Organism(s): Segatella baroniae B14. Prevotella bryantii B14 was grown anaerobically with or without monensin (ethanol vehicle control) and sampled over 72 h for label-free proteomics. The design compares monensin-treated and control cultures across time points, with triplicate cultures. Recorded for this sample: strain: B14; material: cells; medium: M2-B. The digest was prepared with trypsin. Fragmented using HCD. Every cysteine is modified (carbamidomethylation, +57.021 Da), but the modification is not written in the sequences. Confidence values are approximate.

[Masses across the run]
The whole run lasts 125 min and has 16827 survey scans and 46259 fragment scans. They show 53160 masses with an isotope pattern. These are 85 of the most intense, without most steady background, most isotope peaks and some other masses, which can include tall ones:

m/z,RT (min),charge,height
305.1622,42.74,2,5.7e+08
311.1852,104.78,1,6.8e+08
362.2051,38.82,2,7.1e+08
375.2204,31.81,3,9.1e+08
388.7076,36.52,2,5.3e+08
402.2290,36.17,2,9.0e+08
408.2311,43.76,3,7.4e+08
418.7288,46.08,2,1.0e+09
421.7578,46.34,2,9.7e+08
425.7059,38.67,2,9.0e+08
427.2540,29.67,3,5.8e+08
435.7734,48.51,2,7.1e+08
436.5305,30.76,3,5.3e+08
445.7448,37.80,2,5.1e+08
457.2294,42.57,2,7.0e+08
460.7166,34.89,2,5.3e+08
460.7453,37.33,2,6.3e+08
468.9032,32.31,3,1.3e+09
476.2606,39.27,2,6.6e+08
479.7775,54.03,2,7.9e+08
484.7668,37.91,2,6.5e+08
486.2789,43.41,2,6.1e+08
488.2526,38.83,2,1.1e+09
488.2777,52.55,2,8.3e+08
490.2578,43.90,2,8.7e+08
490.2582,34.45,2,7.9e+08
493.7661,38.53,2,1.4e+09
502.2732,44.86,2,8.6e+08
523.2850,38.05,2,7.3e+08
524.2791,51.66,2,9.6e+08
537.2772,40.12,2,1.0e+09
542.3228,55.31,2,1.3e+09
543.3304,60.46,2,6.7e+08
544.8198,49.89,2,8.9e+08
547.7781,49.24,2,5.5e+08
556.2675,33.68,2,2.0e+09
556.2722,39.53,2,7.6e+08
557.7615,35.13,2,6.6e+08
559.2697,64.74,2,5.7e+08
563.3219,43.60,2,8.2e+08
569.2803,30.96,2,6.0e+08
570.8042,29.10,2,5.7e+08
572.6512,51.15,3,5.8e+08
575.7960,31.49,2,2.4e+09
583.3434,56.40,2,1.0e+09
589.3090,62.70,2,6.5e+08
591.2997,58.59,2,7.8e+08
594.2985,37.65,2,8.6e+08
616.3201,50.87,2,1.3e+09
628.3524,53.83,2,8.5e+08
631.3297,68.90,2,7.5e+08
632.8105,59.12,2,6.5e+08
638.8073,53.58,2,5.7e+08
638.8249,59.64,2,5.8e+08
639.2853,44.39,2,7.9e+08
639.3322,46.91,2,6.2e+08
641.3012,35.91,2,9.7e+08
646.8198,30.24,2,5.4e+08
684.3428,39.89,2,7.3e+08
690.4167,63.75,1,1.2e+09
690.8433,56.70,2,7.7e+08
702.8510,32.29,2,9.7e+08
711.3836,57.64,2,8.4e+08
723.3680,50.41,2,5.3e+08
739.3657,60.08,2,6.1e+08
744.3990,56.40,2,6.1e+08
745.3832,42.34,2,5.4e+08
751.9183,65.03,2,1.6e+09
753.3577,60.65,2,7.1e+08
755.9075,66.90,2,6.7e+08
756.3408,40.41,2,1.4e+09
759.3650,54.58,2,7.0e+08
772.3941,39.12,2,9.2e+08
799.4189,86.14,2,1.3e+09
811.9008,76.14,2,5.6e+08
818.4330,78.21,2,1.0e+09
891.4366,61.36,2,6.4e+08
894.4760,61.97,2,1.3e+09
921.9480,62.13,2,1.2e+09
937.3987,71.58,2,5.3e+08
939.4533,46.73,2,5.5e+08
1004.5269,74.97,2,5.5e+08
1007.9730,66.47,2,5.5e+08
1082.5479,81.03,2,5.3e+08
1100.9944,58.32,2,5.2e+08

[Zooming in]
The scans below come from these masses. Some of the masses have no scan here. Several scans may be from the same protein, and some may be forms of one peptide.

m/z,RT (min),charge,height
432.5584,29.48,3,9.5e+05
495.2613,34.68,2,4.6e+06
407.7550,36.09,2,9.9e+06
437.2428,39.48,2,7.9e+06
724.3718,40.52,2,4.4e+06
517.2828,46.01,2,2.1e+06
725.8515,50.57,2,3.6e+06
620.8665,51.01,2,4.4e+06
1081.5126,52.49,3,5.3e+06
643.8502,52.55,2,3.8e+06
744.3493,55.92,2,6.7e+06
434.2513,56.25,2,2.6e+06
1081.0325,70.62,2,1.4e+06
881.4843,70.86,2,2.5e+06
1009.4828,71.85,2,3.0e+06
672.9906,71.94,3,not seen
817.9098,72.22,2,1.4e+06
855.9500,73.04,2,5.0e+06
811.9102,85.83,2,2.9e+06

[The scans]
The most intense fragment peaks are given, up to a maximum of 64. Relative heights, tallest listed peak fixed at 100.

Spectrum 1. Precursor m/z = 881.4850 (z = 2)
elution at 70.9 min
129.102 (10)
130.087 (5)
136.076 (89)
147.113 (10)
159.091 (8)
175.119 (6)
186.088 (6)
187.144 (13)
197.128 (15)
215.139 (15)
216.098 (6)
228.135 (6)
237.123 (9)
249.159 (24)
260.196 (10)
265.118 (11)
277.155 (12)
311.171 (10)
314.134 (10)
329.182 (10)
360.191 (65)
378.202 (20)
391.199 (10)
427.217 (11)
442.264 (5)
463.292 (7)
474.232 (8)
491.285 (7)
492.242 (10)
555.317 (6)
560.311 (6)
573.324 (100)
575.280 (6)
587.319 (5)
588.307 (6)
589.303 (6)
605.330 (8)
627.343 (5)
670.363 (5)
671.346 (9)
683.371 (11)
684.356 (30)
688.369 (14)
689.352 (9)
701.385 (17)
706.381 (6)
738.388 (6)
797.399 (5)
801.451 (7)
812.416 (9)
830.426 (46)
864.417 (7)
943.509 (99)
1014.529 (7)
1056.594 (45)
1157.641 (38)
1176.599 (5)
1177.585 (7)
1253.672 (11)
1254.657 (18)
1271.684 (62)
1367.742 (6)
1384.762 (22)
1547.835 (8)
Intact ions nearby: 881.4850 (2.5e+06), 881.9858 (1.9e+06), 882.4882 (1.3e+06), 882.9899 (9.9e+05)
Assignments:
| m/z | ion |
|---|---|
| 147.113 | y1 +K |
| 260.196 | y2 +I |
| 573.324 | y5 +PSE |
| 701.385 | y6 +Q |
| 830.426 | y7 +E |
| 943.509 | y8 +I |
| 1056.594 | y9 +I |
| 1157.641 | y10 +T |
| 1271.684 | y11 +N |
| 1384.762 | y12 +L |
| 1547.835 | y13 +Y |
| 215.139 | b2 +LT |
| 378.202 | b3 +Y |
| 491.285 | b4 +L |
| 605.330 | b5 +N |
| 706.381 | b6 +T |
| 129.102 | y1-H2O |
| 130.087 | y1-NH3 |
| 555.317 | y5-H2O |
| 683.371 | y6-H2O |
| 684.356 | y6-NH3 |
| 812.416 | y7-H2O |
| 1253.672 | y11-H2O |
| 1254.657 | y11-NH3 |
| 627.343 | y11-H2O++ |
| 1367.742 | y12-NH3 |
| 197.128 | b2-H2O |
| 360.191 | b3-H2O |
| 587.319 | b5-H2O |
| 588.307 | b5-NH3 |
| 688.369 | b6-H2O |
| 689.352 | b6-NH3 |
| 801.451 | b7-H2O |
| 187.144 | a2 |
| 463.292 | a4 |
| 216.098 | internal NT |
| 228.135 | internal LN |
| 237.123 | internal TY-CO |
| 249.159 | internal YL-CO |
| 265.118 | internal TY |
| 277.155 | internal YL |
| 311.171 | internal LNT-H2O |
| 314.134 | internal PSE |
| 329.182 | internal LNT |
| 391.199 | internal YLN |
| 427.217 | internal PSEI |
| 442.264 | internal LNTI |
| 492.242 | internal TYLN |
| 136.076 | immonium Y |
Best hit: LTYLNTIIEQPSEIK (high)
Source protein: Pectinesterase family (PBR_0607, D8DZK1, Segatella baroniae)

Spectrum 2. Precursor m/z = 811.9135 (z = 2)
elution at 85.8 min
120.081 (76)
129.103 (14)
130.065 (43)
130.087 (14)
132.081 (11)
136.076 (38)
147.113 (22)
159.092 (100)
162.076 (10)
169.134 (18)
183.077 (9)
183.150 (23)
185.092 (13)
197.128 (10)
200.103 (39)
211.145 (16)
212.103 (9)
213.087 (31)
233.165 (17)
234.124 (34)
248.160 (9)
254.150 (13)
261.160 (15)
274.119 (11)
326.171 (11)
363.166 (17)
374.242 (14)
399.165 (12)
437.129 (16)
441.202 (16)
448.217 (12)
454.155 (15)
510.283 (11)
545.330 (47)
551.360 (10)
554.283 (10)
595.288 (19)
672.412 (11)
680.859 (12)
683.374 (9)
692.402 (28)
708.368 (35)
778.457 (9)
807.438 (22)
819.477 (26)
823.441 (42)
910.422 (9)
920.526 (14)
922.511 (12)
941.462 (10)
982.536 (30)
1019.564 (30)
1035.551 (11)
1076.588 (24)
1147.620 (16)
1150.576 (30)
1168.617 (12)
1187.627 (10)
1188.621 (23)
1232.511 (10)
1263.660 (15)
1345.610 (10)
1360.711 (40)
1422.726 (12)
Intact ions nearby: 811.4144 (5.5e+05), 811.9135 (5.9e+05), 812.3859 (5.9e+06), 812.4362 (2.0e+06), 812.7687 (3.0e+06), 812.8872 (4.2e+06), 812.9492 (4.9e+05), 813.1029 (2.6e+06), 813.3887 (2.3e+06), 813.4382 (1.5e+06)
Assignments:
| m/z | ion |
|---|---|
| 448.217 | y4 |
| 595.288 | y5 +F |
| 708.368 | y6 +L |
| 807.438 | y7 +V |
| 920.526 | y8 +L |
| 1035.551 | y9 +D |
| 1150.576 | y10 +D |
| 1263.660 | y11 +L |
| 1360.711 | y12 +P |
| 680.859 | y12++ |
| 234.124 | a2 |
| 326.171 | internal PLD |
| 441.202 | internal PLDD |
| 554.283 | internal PLDDL |
| 120.081 | immonium F |
Best hit: NFPLDDLVLFGSER at M+1 (high)
Source protein: Aspartate-semialdehyde dehydrogenase (asd, D8DZH7, Segatella baroniae)

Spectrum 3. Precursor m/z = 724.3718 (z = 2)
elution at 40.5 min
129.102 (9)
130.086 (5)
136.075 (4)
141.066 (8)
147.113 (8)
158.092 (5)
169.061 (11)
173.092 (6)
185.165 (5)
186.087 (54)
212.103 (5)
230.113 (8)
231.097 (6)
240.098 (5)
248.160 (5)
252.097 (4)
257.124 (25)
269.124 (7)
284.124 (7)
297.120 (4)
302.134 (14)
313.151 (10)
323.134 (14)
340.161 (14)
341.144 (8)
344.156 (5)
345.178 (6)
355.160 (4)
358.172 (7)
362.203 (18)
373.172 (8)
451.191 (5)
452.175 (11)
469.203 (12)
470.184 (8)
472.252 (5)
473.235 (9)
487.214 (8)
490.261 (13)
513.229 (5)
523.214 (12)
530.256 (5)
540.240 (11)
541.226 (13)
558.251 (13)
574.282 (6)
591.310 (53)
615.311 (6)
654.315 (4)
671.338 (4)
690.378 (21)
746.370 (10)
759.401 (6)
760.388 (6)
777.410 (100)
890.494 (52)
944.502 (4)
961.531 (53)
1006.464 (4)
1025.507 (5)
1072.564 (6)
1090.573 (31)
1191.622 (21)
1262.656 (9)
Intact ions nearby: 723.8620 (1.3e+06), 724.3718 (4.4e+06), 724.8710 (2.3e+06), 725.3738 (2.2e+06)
Assignments:
| m/z | ion |
|---|---|
| 147.113 | y1 +K |
| 248.160 | y2 +T |
| 362.203 | y3 +N |
| 490.261 | y4 +Q |
| 591.310 | y5 +T |
| 690.378 | y6 +V |
| 777.410 | y7 +S |
| 890.494 | y8 +I |
| 961.531 | y9 +A |
| 1090.573 | y10 +E |
| 1191.622 | y11 +T |
| 1262.656 | y12 +A |
| 186.087 | b2 +AN |
| 257.124 | b3 +A |
| 358.172 | b4 +T |
| 487.214 | b5 +E |
| 558.251 | b6 +A |
| 671.338 | b7 +I |
| 129.102 | y1-H2O |
| 130.086 | y1-NH3 |
| 345.178 | y3-NH3 |
| 472.252 | y4-H2O |
| 473.235 | y4-NH3 |
| 574.282 | y5-NH3 |
| 759.401 | y7-H2O |
| 760.388 | y7-NH3 |
| 944.502 | y9-NH3 |
| 1072.564 | y10-H2O |
| 169.061 | b2-NH3 |
| 240.098 | b3-NH3 |
| 340.161 | b4-H2O |
| 341.144 | b4-NH3 |
| 469.203 | b5-H2O |
| 470.184 | b5-NH3 |
| 540.240 | b6-H2O |
| 541.226 | b6-NH3 |
| 654.315 | b7-NH3 |
| 158.092 | a2 |
| 530.256 | a6 |
| 173.092 | internal AT |
| 212.103 | internal TQ-H2O |
| 230.113 | internal TQ |
| 231.097 | internal TE |
| 284.124 | internal ATE-H2O |
| 302.134 | internal ATE |
| 344.156 | internal TQN |
| 373.172 | internal ATEA |
Best hit: ANATEAISVTQNTK (high)
Source protein: Pectinesterase family (PBR_0607, D8DZK1, Segatella baroniae)

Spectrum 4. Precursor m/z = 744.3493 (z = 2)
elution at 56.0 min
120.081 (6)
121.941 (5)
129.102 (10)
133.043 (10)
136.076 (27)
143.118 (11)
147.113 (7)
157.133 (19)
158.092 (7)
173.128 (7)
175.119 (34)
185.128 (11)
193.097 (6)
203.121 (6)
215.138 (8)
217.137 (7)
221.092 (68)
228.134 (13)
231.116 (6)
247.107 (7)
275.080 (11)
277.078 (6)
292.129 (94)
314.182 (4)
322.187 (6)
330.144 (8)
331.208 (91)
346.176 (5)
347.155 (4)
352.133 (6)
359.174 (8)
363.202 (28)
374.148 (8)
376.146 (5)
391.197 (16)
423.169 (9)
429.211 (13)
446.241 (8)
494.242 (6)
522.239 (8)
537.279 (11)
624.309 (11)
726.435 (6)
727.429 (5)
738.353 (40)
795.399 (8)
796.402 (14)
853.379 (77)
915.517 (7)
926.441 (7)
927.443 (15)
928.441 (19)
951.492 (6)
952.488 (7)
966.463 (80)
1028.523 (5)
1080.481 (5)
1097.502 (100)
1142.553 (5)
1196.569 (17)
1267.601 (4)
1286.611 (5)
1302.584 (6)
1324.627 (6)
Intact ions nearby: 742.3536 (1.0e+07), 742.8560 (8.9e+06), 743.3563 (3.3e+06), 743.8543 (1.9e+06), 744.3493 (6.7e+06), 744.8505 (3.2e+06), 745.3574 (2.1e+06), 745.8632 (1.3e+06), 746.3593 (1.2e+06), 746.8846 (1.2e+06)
Assignments:
| m/z | ion |
|---|---|
| 175.119 | y1 +R |
| 322.187 | y2 +F |
| 537.279 | y4 +SQ |
| 624.309 | y5 +S |
| 738.353 | y6 +N |
| 853.379 | y7 +D |
| 966.463 | y8 +I |
| 1097.502 | y9 +M |
| 1196.569 | y10 +V |
| 1267.601 | y11 +A |
| 1324.627 | y12 +G |
| 221.092 | b2 +YG |
| 292.129 | b3 +A |
| 391.197 | b4 +V |
| 522.239 | b5 +M |
| 158.092 | y1-NH3 |
| 1080.481 | y9-NH3 |
| 193.097 | a2 |
| 363.202 | a4 |
| 494.242 | a5 |
| 203.121 | internal VM-CO |
| 228.134 | internal GAV |
| 231.116 | internal VM |
| 359.174 | internal GAVM |
| 120.081 | immonium F |
| 136.076 | immonium Y |
Best hit: YGAVMIDNSSQFR (high)
Source protein: Aspartate-semialdehyde dehydrogenase (asd, D8DZH7, Segatella baroniae)

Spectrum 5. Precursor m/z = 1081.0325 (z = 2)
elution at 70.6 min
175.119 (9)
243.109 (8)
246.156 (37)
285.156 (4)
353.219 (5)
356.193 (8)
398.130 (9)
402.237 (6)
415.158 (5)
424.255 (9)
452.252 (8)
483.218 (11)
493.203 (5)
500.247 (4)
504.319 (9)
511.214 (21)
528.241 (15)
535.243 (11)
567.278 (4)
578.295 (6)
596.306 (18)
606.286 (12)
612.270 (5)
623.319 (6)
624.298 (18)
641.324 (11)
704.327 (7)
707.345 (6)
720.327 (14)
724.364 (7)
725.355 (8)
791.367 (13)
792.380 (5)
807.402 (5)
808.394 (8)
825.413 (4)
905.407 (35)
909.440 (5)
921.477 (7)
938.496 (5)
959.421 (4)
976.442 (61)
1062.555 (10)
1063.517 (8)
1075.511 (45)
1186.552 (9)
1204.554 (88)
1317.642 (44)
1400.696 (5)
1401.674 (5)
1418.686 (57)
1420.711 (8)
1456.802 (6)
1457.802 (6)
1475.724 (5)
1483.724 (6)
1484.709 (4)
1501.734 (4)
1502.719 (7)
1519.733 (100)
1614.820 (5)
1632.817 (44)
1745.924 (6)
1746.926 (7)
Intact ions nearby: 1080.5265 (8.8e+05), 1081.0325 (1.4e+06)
Assignments:
| m/z | ion |
|---|---|
| 175.119 | y1 +R |
| 246.156 | y2 +A |
| 535.243 | y5 +SSD |
| 606.286 | y6 +A |
| 720.327 | y7 +N |
| 791.367 | y8 +A |
| 905.407 | y9 +N |
| 976.442 | y10 +A |
| 1075.511 | y11 +V |
| 1204.554 | y12 +E |
| 1317.642 | y13 +I |
| 1418.686 | y14 +T |
| 1519.733 | y15 +T |
| 1632.817 | y16 +L |
| 415.158 | b5 |
| 528.241 | b6 +L |
| 641.324 | b7 +L |
| 959.421 | y10-NH3 |
| 1186.552 | y12-H2O |
| 1501.734 | y15-H2O |
| 1502.719 | y15-NH3 |
| 1614.820 | y16-H2O |
| 808.394 | y16-NH3++ |
| 921.477 | y18-H2O++ |
| 398.130 | b5-NH3 |
| 511.214 | b6-NH3 |
| 623.319 | b7-H2O |
| 624.298 | b7-NH3 |
| 724.364 | b8-H2O |
| 825.413 | b9-H2O |
| 938.496 | b10-H2O |
| 500.247 | a6 |
| 243.109 | internal AGN |
| 285.156 | internal GNL |
| 356.193 | internal AGNL |
Best hit: GDAGNLLTTIEVANANASSDAR at M+1 (high)
Source protein: Pectinesterase family (PBR_0607, D8DZK1, Segatella baroniae)

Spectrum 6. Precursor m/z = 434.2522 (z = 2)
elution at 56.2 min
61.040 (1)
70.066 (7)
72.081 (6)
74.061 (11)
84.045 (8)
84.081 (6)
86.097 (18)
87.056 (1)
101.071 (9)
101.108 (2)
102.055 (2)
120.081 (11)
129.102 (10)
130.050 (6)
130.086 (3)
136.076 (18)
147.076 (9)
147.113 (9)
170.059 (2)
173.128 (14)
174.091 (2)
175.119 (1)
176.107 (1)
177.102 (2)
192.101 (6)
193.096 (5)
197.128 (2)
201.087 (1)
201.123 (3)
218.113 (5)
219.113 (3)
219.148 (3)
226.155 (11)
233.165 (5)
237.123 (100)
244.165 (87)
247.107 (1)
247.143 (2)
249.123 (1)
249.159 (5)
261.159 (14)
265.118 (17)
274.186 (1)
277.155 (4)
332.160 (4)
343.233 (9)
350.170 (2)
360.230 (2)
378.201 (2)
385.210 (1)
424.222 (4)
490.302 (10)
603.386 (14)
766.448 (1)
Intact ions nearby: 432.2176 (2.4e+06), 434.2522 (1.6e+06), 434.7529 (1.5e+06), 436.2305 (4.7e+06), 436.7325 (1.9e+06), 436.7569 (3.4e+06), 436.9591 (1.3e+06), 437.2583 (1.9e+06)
Assignments:
| m/z | ion |
|---|---|
| 147.113 | y1 +K |
| 244.165 | y2 +P |
| 343.233 | y3 +V |
| 490.302 | y4 +F |
| 603.386 | y5 +I |
| 766.448 | y6 +Y |
| 265.118 | b2 +TY |
| 378.201 | b3 +I |
| 129.102 | y1-H2O |
| 130.086 | y1-NH3 |
| 226.155 | y2-H2O |
| 247.107 | b2-H2O |
| 74.061 | a1 |
| 237.123 | a2 |
| 197.128 | internal VP |
| 219.148 | internal FV-CO |
| 233.165 | internal IF-CO |
| 247.143 | internal FV |
| 249.159 | internal YI-CO |
| 261.159 | internal IF |
| 277.155 | internal YI |
| 360.230 | internal IFV |
| 424.222 | internal YIF |
| 70.066 | immonium P |
| 72.081 | immonium V |
| 84.081 | immonium K-NH3 |
| 86.097 | immonium L/I |
| 101.108 | immonium K |
| 120.081 | immonium F |
| 136.076 | immonium Y |
Best hit: TYIFVPK (high)
Source protein: Pectinesterase family (PBR_0607, D8DZK1, Segatella baroniae)

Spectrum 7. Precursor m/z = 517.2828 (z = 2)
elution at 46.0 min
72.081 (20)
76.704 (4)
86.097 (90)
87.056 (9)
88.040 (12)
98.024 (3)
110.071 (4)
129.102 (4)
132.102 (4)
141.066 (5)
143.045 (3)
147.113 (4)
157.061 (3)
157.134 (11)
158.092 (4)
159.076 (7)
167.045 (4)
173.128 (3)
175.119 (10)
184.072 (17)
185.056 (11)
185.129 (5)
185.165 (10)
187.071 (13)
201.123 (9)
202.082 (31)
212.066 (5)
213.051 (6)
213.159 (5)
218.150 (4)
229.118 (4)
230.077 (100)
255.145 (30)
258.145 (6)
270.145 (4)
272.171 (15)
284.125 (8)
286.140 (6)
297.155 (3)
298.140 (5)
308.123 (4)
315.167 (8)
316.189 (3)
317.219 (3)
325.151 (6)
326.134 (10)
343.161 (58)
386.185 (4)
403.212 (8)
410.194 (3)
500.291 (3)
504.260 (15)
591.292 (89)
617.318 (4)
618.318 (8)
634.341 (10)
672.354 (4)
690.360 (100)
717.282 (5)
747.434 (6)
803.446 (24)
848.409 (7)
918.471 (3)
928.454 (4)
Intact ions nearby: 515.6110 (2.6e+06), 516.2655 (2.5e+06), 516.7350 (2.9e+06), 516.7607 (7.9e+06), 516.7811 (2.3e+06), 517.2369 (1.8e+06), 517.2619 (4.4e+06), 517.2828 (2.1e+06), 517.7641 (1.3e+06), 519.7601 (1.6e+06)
Assignments:
| m/z | ion |
|---|---|
| 147.113 | y1 +K |
| 218.150 | y2 +A |
| 634.341 | y6 |
| 187.071 | b2 +GE |
| 286.140 | b3 +V |
| 129.102 | y1-H2O |
| 201.123 | y2-NH3 |
| 315.167 | y3-H2O |
| 617.318 | y6-NH3 |
| 159.076 | a2 |
| 258.145 | a3 |
| 72.081 | immonium V |
| 86.097 | immonium L/I |
| 88.040 | immonium D |
| 618.318 | y6-NH3 isotope |
Best hit: GEVISTLDAK at M+1 (medium)
Source protein: Pectinesterase family (PBR_0607, D8DZK1, Segatella baroniae), if the peptide is right

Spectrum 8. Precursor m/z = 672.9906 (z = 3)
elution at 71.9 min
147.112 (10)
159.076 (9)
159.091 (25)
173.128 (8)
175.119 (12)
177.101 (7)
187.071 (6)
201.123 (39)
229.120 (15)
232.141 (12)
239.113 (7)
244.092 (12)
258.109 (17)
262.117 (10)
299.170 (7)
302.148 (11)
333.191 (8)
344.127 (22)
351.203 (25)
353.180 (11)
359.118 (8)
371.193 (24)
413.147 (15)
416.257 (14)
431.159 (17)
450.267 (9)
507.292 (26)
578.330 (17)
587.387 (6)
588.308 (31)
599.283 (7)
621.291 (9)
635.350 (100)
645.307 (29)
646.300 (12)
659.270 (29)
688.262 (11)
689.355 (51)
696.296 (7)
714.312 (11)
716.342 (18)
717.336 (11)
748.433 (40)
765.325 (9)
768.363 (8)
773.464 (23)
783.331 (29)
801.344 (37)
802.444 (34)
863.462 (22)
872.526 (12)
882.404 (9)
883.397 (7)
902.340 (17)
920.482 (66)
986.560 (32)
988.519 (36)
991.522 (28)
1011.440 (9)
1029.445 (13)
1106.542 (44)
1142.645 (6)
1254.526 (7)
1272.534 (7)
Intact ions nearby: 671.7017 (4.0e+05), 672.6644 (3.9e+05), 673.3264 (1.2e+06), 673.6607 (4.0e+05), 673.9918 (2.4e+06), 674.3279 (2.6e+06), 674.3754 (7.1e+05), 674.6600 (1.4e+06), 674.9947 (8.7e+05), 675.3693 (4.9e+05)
Assignments:
| m/z | ion |
|---|---|
| 175.119 | y1 +R |
| 416.257 | y3 +QI |
| 588.308 | y5 +GD |
| 689.355 | y6 +T |
| 802.444 | y7 +L |
| 988.519 | y8 +W |
| 229.120 | b2 +DL |
| 1029.445 | b10 |
| 1011.440 | b10-H2O |
| 201.123 | a2 |
| 159.091 | immonium W |
Best hit: DLADDNGNTLWLTGDQIR (fairly high)
Source protein: Aspartate-semialdehyde dehydrogenase (asd, D8DZH7, Segatella baroniae)

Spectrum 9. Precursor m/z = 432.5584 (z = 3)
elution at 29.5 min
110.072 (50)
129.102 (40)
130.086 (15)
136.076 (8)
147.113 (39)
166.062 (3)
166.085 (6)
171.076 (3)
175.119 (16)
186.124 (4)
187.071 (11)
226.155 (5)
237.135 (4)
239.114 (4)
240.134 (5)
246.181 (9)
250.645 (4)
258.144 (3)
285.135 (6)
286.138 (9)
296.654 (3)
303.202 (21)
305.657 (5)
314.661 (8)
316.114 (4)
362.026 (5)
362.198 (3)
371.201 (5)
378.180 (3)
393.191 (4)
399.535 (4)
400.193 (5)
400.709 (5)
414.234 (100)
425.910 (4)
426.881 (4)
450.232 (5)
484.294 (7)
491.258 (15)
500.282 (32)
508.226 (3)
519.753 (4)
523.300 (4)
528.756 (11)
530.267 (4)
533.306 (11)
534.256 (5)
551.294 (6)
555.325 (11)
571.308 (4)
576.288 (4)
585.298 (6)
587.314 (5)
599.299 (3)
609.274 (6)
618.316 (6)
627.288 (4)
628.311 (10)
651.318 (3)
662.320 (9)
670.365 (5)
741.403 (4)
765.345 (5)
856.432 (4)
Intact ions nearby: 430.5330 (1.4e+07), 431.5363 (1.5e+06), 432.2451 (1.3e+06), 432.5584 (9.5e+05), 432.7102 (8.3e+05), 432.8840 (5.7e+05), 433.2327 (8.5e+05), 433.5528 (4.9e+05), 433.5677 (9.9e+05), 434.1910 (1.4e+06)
Assignments:
| m/z | ion |
|---|---|
| 175.119 | y1 +R |
| 534.256 | y5 |
| 662.320 | y7 +GA |
| 400.193 | y8++ +H |
| 530.267 | y10++ +FI |
| 399.535 | y11+++ +H |
| 237.135 | b2 +VH |
| 426.881 | prec-NH3+++ |
| 110.072 | immonium H |
Best hit: VHFIHGATGSNR (fairly high)
Source protein: Pectinesterase family (PBR_0607, D8DZK1, Segatella baroniae)

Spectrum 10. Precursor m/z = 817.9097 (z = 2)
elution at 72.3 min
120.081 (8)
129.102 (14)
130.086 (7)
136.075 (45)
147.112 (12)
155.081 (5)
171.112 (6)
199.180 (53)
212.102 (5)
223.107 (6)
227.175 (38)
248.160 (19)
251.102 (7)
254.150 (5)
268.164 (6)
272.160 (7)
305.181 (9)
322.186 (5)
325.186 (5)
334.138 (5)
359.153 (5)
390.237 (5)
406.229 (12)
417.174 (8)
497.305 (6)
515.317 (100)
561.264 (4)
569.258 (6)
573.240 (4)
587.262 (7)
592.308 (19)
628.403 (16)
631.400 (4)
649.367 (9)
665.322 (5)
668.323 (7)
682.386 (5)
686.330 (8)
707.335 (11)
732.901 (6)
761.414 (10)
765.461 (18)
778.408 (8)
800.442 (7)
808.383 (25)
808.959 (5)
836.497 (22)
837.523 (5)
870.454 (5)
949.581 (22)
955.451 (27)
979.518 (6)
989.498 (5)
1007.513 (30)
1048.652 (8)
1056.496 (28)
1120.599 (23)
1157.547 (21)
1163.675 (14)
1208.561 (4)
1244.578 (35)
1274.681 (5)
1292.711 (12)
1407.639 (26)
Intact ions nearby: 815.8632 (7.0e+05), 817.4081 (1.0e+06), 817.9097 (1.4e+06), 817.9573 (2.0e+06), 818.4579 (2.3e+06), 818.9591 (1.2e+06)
Assignments:
| m/z | ion |
|---|---|
| 147.112 | y1 +K |
| 305.181 | y3 +SA |
| 406.229 | y4 +T |
| 592.308 | y5 +W |
| 707.335 | y6 +D |
| 808.383 | y7 +T |
| 955.451 | y8 +F |
| 1056.496 | y9 +T |
| 1157.547 | y10 +T |
| 1244.578 | y11 +S |
| 1407.639 | y12 +Y |
| 227.175 | b2 +LL |
| 390.237 | b3 +Y |
| 129.102 | y1-H2O |
| 130.086 | y1-NH3 |
| 199.180 | a2 |
| 223.107 | internal YS-CO |
| 251.102 | internal YS |
| 120.081 | immonium F |
| 136.075 | immonium Y |
Best hit: LLYSTTFTDWTSAK at M+1 (high)
Source protein: Pectinesterase family (PBR_0607, D8DZK1, Segatella baroniae)

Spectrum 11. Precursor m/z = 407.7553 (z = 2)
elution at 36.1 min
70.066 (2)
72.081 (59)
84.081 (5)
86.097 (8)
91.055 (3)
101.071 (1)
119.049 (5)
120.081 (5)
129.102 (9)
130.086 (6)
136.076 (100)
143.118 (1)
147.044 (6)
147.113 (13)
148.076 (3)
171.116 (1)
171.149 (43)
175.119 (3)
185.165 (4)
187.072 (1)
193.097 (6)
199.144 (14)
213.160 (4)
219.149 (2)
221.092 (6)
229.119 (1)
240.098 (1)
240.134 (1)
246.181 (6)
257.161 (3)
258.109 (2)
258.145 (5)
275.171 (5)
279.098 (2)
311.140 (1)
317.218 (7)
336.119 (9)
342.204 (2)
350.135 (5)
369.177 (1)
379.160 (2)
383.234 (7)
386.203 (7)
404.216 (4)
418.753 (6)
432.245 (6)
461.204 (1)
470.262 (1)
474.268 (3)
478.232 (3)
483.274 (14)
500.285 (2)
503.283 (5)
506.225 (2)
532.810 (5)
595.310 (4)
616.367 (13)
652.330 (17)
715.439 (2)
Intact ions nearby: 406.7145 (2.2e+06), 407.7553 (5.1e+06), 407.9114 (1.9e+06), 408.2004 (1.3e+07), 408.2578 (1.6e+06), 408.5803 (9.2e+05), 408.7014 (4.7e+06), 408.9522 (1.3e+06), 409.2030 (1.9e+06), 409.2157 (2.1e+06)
Assignments:
| m/z | ion |
|---|---|
| 147.113 | y1 +K |
| 275.171 | y2 +Q |
| 404.216 | y3 +E |
| 503.283 | y4 +V |
| 616.367 | y5 +L |
| 715.439 | y6 +V |
| 199.144 | b2 +VV |
| 129.102 | y1-H2O |
| 130.086 | y1-NH3 |
| 257.161 | y2-H2O |
| 258.145 | y2-NH3 |
| 386.203 | y3-H2O |
| 171.149 | a2 |
| 342.204 | internal LVE |
| 470.262 | internal LVEQ |
| 72.081 | immonium V |
| 84.081 | immonium K-NH3 |
| 86.097 | immonium L/I |
| 101.071 | immonium Q |
Best hit: VVLVEQK (high)
Source protein: Putative transcriptional regulator (PBR_1195, D8DZ84, Segatella baroniae)
Another precursor seems to contribute: YGYDAVK, charge 2, m/z 408.20; its peaks: b2 221.092, y2 246.181, y3 317.218, y4 432.245, y5 595.310, y6 652.330

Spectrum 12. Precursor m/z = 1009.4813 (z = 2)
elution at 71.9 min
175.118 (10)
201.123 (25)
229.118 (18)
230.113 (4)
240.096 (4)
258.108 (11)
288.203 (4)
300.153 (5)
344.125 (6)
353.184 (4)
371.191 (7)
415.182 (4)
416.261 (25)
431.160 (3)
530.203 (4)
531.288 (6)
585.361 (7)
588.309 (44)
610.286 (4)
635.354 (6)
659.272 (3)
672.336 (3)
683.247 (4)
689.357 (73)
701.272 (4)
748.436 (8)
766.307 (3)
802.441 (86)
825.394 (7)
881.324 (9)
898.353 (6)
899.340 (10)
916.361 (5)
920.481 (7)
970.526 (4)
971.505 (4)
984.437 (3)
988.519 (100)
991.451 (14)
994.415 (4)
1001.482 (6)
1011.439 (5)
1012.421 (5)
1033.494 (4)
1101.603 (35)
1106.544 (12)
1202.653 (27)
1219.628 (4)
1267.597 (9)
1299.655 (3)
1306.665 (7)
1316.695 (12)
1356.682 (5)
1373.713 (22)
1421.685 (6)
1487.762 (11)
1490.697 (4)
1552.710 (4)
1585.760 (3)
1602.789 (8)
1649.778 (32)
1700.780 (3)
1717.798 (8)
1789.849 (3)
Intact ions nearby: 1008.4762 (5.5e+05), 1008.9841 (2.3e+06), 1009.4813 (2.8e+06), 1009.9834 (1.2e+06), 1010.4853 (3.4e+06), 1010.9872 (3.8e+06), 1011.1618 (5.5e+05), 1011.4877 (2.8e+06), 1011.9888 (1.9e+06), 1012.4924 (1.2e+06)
Assignments:
| m/z | ion |
|---|---|
| 175.118 | y1 +R |
| 288.203 | y2 +I |
| 416.261 | y3 +Q |
| 531.288 | y4 +D |
| 588.309 | y5 +G |
| 689.357 | y6 +T |
| 802.441 | y7 +L |
| 988.519 | y8 +W |
| 1101.603 | y9 +L |
| 1202.653 | y10 +T |
| 1316.695 | y11 +N |
| 1373.713 | y12 +G |
| 1487.762 | y13 +N |
| 1602.789 | y14 +D |
| 1717.798 | y15 +D |
| 229.118 | b2 +DL |
| 300.153 | b3 +A |
| 415.182 | b4 +D |
| 530.203 | b5 +D |
| 701.272 | b7 +NG |
| 916.361 | b9 +NT |
| 672.336 | y6-NH3 |
| 1299.655 | y11-NH3 |
| 1356.682 | y12-NH3 |
| 1585.760 | y14-NH3 |
| 1700.780 | y15-NH3 |
| 898.353 | b9-H2O |
| 899.340 | b9-NH3 |
| 1011.439 | b10-H2O |
| 1012.421 | b10-NH3 |
| 201.123 | a2 |
Best hit: DLADDNGNTLWLTGDQIR at M+1 (high)
Source protein: Aspartate-semialdehyde dehydrogenase (asd, D8DZH7, Segatella baroniae)

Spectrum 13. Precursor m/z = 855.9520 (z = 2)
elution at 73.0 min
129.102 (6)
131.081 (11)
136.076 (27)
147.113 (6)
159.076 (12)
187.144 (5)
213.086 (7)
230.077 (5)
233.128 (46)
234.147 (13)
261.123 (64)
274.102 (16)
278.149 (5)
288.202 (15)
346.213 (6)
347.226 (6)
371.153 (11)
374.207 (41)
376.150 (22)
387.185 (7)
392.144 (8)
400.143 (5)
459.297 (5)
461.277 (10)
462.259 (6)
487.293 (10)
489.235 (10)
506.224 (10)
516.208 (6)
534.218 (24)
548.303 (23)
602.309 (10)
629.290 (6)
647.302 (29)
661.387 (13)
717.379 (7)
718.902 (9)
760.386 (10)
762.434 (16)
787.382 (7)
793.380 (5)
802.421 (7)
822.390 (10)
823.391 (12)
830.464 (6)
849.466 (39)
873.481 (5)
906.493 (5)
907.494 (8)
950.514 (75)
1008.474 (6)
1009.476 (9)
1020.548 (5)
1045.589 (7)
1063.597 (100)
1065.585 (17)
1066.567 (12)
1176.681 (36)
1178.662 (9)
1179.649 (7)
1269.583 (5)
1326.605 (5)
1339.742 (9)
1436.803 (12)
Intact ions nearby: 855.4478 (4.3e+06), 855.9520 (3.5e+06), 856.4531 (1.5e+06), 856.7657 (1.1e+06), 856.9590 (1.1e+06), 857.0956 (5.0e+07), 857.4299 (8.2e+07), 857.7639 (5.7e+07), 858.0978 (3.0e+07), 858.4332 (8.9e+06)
Assignments:
| m/z | ion |
|---|---|
| 147.113 | y1 +K |
| 234.147 | y2 +S |
| 347.226 | y3 +I |
| 548.303 | y5 +SN |
| 661.387 | y6 +L |
| 762.434 | y7 +T |
| 849.466 | y8 +S |
| 950.514 | y9 +T |
| 1063.597 | y10 +L |
| 1176.681 | y11 +I |
| 1339.742 | y12 +Y |
| 1436.803 | y13 +P |
| 718.902 | y13++ |
| 159.076 | b2 +SA |
| 274.102 | b3 +D |
| 371.153 | b4 +P |
| 534.218 | b5 +Y |
| 647.302 | b6 +I |
| 760.386 | b7 +L |
| 129.102 | y1-H2O |
| 1045.589 | y10-H2O |
| 516.208 | b5-H2O |
| 629.290 | b6-H2O |
| 131.081 | a2 |
| 506.224 | a5 |
| 213.086 | internal DP |
| 233.128 | internal PY-CO |
| 261.123 | internal PY |
| 374.207 | internal PYI |
| 376.150 | internal DPY |
| 487.293 | internal PYIL |
| 489.235 | internal DPYI |
| 136.076 | immonium Y |
Best hit: SADPYILTSTLSNISK at M+1 (high)
Source protein: Pectinesterase family (PBR_0607, D8DZK1, Segatella baroniae)

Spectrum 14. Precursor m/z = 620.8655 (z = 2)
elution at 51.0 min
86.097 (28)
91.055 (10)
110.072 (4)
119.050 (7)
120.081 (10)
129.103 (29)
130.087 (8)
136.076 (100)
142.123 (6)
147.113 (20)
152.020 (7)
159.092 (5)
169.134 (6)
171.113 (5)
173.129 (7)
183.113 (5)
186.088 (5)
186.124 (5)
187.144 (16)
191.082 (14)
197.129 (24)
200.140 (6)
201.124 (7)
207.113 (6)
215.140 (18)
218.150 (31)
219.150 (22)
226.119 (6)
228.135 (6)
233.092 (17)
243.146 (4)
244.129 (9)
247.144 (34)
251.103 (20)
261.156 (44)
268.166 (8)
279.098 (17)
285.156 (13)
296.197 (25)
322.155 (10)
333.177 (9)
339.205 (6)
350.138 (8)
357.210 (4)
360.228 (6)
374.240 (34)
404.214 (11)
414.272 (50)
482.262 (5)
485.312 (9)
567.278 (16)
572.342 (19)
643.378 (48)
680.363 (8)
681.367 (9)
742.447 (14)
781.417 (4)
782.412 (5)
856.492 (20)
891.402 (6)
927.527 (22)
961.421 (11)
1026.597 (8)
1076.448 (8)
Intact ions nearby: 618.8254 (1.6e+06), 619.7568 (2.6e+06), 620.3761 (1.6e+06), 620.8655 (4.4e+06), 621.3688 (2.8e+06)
Assignments:
| m/z | ion |
|---|---|
| 147.113 | y1 +K |
| 218.150 | y2 +A |
| 414.272 | y4 +PV |
| 485.312 | y5 +A |
| 572.342 | y6 +S |
| 643.378 | y7 +A |
| 742.447 | y8 +V |
| 856.492 | y9 +N |
| 927.527 | y10 +A |
| 1026.597 | y11 +V |
| 215.140 | b2 +LT |
| 129.103 | y1-H2O |
| 130.087 | y1-NH3 |
| 200.140 | y2-H2O |
| 201.124 | y2-NH3 |
| 197.129 | b2-H2O |
| 296.197 | b3-H2O |
| 482.262 | b5-NH3 |
| 187.144 | a2 |
| 268.166 | internal APV |
| 285.156 | internal VAN |
| 339.205 | internal APVA |
| 86.097 | immonium L/I |
Best hit: LTVANVASAPVAK (high)
Source protein: Pectinesterase family (PBR_0607, D8DZK1, Segatella baroniae)

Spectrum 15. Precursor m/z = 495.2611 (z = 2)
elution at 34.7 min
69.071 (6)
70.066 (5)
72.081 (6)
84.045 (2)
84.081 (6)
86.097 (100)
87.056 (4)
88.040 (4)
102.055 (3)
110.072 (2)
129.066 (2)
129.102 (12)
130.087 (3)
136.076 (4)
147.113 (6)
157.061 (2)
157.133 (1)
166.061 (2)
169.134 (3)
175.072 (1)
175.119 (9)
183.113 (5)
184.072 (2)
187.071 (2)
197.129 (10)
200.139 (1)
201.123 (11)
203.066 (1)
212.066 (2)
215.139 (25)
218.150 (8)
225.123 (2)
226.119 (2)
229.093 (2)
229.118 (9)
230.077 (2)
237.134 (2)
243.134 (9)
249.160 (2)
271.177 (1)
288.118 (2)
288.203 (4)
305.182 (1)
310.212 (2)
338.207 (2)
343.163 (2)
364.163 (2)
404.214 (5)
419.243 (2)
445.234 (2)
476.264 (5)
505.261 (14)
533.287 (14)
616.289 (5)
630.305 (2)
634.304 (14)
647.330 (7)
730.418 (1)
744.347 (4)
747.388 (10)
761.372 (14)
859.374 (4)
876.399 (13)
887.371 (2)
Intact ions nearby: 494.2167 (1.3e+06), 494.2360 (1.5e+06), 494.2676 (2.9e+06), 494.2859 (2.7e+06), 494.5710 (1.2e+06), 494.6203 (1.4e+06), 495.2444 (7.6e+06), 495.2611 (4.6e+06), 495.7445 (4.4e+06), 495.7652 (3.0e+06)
Assignments:
| m/z | ion |
|---|---|
| 147.113 | y1 +K |
| 218.150 | y2 +A |
| 404.214 | y4 +GE |
| 505.261 | y5 +T |
| 634.304 | y6 +E |
| 747.388 | y7 +I |
| 243.134 | b2 +EI |
| 129.102 | y1-H2O |
| 130.087 | y1-NH3 |
| 200.139 | y2-H2O |
| 201.123 | y2-NH3 |
| 616.289 | y6-H2O |
| 225.123 | b2-H2O |
| 338.207 | b3-H2O |
| 102.055 | a1 |
| 215.139 | a2 |
| 187.071 | internal GE |
| 288.118 | internal ETG |
| 84.045 | immonium E-H2O |
| 84.081 | immonium K-NH3 |
| 86.097 | immonium L/I |
Best hit: EIIETGEAK (high)
Source protein: Aspartate-semialdehyde dehydrogenase (asd, D8DZH7, Segatella baroniae)

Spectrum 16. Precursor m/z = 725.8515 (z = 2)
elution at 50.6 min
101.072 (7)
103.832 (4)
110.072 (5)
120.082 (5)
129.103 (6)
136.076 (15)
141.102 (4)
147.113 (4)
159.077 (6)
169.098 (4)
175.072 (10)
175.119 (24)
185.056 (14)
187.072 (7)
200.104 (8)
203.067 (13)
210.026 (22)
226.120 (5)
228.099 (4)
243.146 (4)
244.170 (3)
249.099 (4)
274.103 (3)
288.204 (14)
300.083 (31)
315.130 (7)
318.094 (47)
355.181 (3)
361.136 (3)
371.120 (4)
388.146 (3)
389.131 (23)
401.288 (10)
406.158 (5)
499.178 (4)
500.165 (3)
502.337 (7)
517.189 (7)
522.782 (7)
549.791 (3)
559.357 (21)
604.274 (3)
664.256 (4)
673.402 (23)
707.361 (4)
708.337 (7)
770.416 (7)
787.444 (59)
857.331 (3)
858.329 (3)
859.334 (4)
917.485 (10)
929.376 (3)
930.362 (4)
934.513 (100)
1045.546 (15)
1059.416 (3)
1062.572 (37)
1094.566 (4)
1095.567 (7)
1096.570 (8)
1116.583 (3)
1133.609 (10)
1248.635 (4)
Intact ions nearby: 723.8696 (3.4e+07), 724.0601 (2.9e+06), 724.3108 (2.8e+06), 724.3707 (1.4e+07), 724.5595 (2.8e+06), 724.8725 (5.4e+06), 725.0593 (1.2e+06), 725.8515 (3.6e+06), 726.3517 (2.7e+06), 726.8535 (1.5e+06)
Assignments:
| m/z | ion |
|---|---|
| 175.119 | y1 +R |
| 288.204 | y2 +I |
| 401.288 | y3 +I |
| 502.337 | y4 +T |
| 559.357 | y5 +G |
| 673.402 | y6 +N |
| 787.444 | y7 +N |
| 934.513 | y8 +F |
| 1062.572 | y9 +Q |
| 1133.609 | y10 +A |
| 1248.635 | y11 +D |
| 203.067 | b2 +DS |
| 318.094 | b3 +D |
| 389.131 | b4 +A |
| 517.189 | b5 +Q |
| 664.256 | b6 +F |
| 770.416 | y7-NH3 |
| 917.485 | y8-NH3 |
| 1045.546 | y9-NH3 |
| 522.782 | y9-H2O++ |
| 1116.583 | y10-NH3 |
| 185.056 | b2-H2O |
| 300.083 | b3-H2O |
| 371.120 | b4-H2O |
| 499.178 | b5-H2O |
| 500.165 | b5-NH3 |
| 175.072 | a2 |
| 361.136 | a4 |
| 159.077 | internal GT |
| 187.072 | internal DA |
| 200.104 | internal AQ |
| 274.103 | internal SDA |
| 315.130 | internal DAQ |
| 101.072 | immonium Q |
| 120.082 | immonium F |
Best hit: DSDAQFNNGTIIR (high)
Source protein: Pectinesterase family (PBR_0607, D8DZK1, Segatella baroniae)

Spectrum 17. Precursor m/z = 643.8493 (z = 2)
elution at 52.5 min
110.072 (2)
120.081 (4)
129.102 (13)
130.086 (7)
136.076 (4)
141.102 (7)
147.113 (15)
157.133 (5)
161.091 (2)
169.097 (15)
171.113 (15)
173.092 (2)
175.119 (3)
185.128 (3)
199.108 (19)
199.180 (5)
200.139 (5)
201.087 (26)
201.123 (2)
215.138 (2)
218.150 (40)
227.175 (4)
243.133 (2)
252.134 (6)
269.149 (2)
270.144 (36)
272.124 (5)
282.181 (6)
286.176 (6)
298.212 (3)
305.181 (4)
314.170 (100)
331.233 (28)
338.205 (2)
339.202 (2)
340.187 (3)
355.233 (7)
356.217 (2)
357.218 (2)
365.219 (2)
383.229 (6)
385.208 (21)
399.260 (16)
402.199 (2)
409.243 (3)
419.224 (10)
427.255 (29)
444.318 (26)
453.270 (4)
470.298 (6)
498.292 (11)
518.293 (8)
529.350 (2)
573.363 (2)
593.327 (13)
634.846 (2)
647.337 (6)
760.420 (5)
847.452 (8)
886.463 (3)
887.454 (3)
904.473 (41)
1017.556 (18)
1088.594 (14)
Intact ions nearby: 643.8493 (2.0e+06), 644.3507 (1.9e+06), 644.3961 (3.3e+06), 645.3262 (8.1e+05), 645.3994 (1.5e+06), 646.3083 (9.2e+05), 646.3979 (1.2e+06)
Assignments:
| m/z | ion |
|---|---|
| 147.113 | y1 +K |
| 305.181 | y3 +GT |
| 419.224 | y4 +N |
| 518.293 | y5 +V |
| 647.337 | y6 +E |
| 760.420 | y7 +L |
| 847.452 | y8 +S |
| 904.473 | y9 +G |
| 1017.556 | y10 +L |
| 1088.594 | y11 +A |
| 593.327 | y12++ +P |
| 199.108 | b2 +TP |
| 270.144 | b3 +A |
| 383.229 | b4 +L |
| 129.102 | y1-H2O |
| 130.086 | y1-NH3 |
| 402.199 | y4-NH3 |
| 886.463 | y9-H2O |
| 887.454 | y9-NH3 |
| 252.134 | b3-H2O |
| 365.219 | b4-H2O |
| 171.113 | a2 |
| 355.233 | a4 |
| 634.846 | prec-H2O++ |
| 282.181 | internal PAL |
| 339.202 | internal PALG |
Best hit: TPALGSLEVNGTK (high)
Source protein: Pectinesterase family (PBR_0607, D8DZK1, Segatella baroniae)

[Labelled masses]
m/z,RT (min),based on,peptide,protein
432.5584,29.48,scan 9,VHFIHGATGSNR,Pectinesterase family (D8DZK1)
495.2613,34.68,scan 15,EIIETGEAK,asd
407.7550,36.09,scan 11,VVLVEQK,Putative transcriptional regulator (D8DZ84)
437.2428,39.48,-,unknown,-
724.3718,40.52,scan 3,ANATEAISVTQNTK,Pectinesterase family (D8DZK1)
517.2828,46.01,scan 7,GEVISTLDAK at M+1 (uncertain),"Pectinesterase family (D8DZK1), if the peptide is right"
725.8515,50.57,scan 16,DSDAQFNNGTIIR,Pectinesterase family (D8DZK1)
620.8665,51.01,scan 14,LTVANVASAPVAK,Pectinesterase family (D8DZK1)
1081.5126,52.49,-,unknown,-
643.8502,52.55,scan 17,TPALGSLEVNGTK,Pectinesterase family (D8DZK1)
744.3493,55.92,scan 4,YGAVMIDNSSQFR,asd
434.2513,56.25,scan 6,TYIFVPK,Pectinesterase family (D8DZK1)
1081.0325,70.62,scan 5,GDAGNLLTTIEVANANASSDAR at M+1,Pectinesterase family (D8DZK1)
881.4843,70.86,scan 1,LTYLNTIIEQPSEIK,Pectinesterase family (D8DZK1)
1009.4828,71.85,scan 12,DLADDNGNTLWLTGDQIR at M+1,asd
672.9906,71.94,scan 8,DLADDNGNTLWLTGDQIR,asd
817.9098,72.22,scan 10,LLYSTTFTDWTSAK at M+1,Pectinesterase family (D8DZK1)
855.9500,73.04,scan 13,SADPYILTSTLSNISK at M+1,Pectinesterase family (D8DZK1)
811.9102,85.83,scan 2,NFPLDDLVLFGSER at M+1,asd

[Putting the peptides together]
- Scans 1, 3, 5, 6, 9, 10, 13, 14, 16 and 17: 10 peptides of Pectinesterase family (PBR_0607, D8DZK1, Segatella baroniae). These scans cover residues 61-73, 143-170, 208-235, 303-315, 590-602, 613-641 and 831-845 of its 1045 residues. Scan 7 may belong here too.
- Scans 2, 4, 8, 12 and 15: 4 peptides of Aspartate-semialdehyde dehydrogenase (asd, D8DZH7, Segatella baroniae). These scans cover residues 24-37, 86-98, 174-182 and 299-316 of its 337 residues.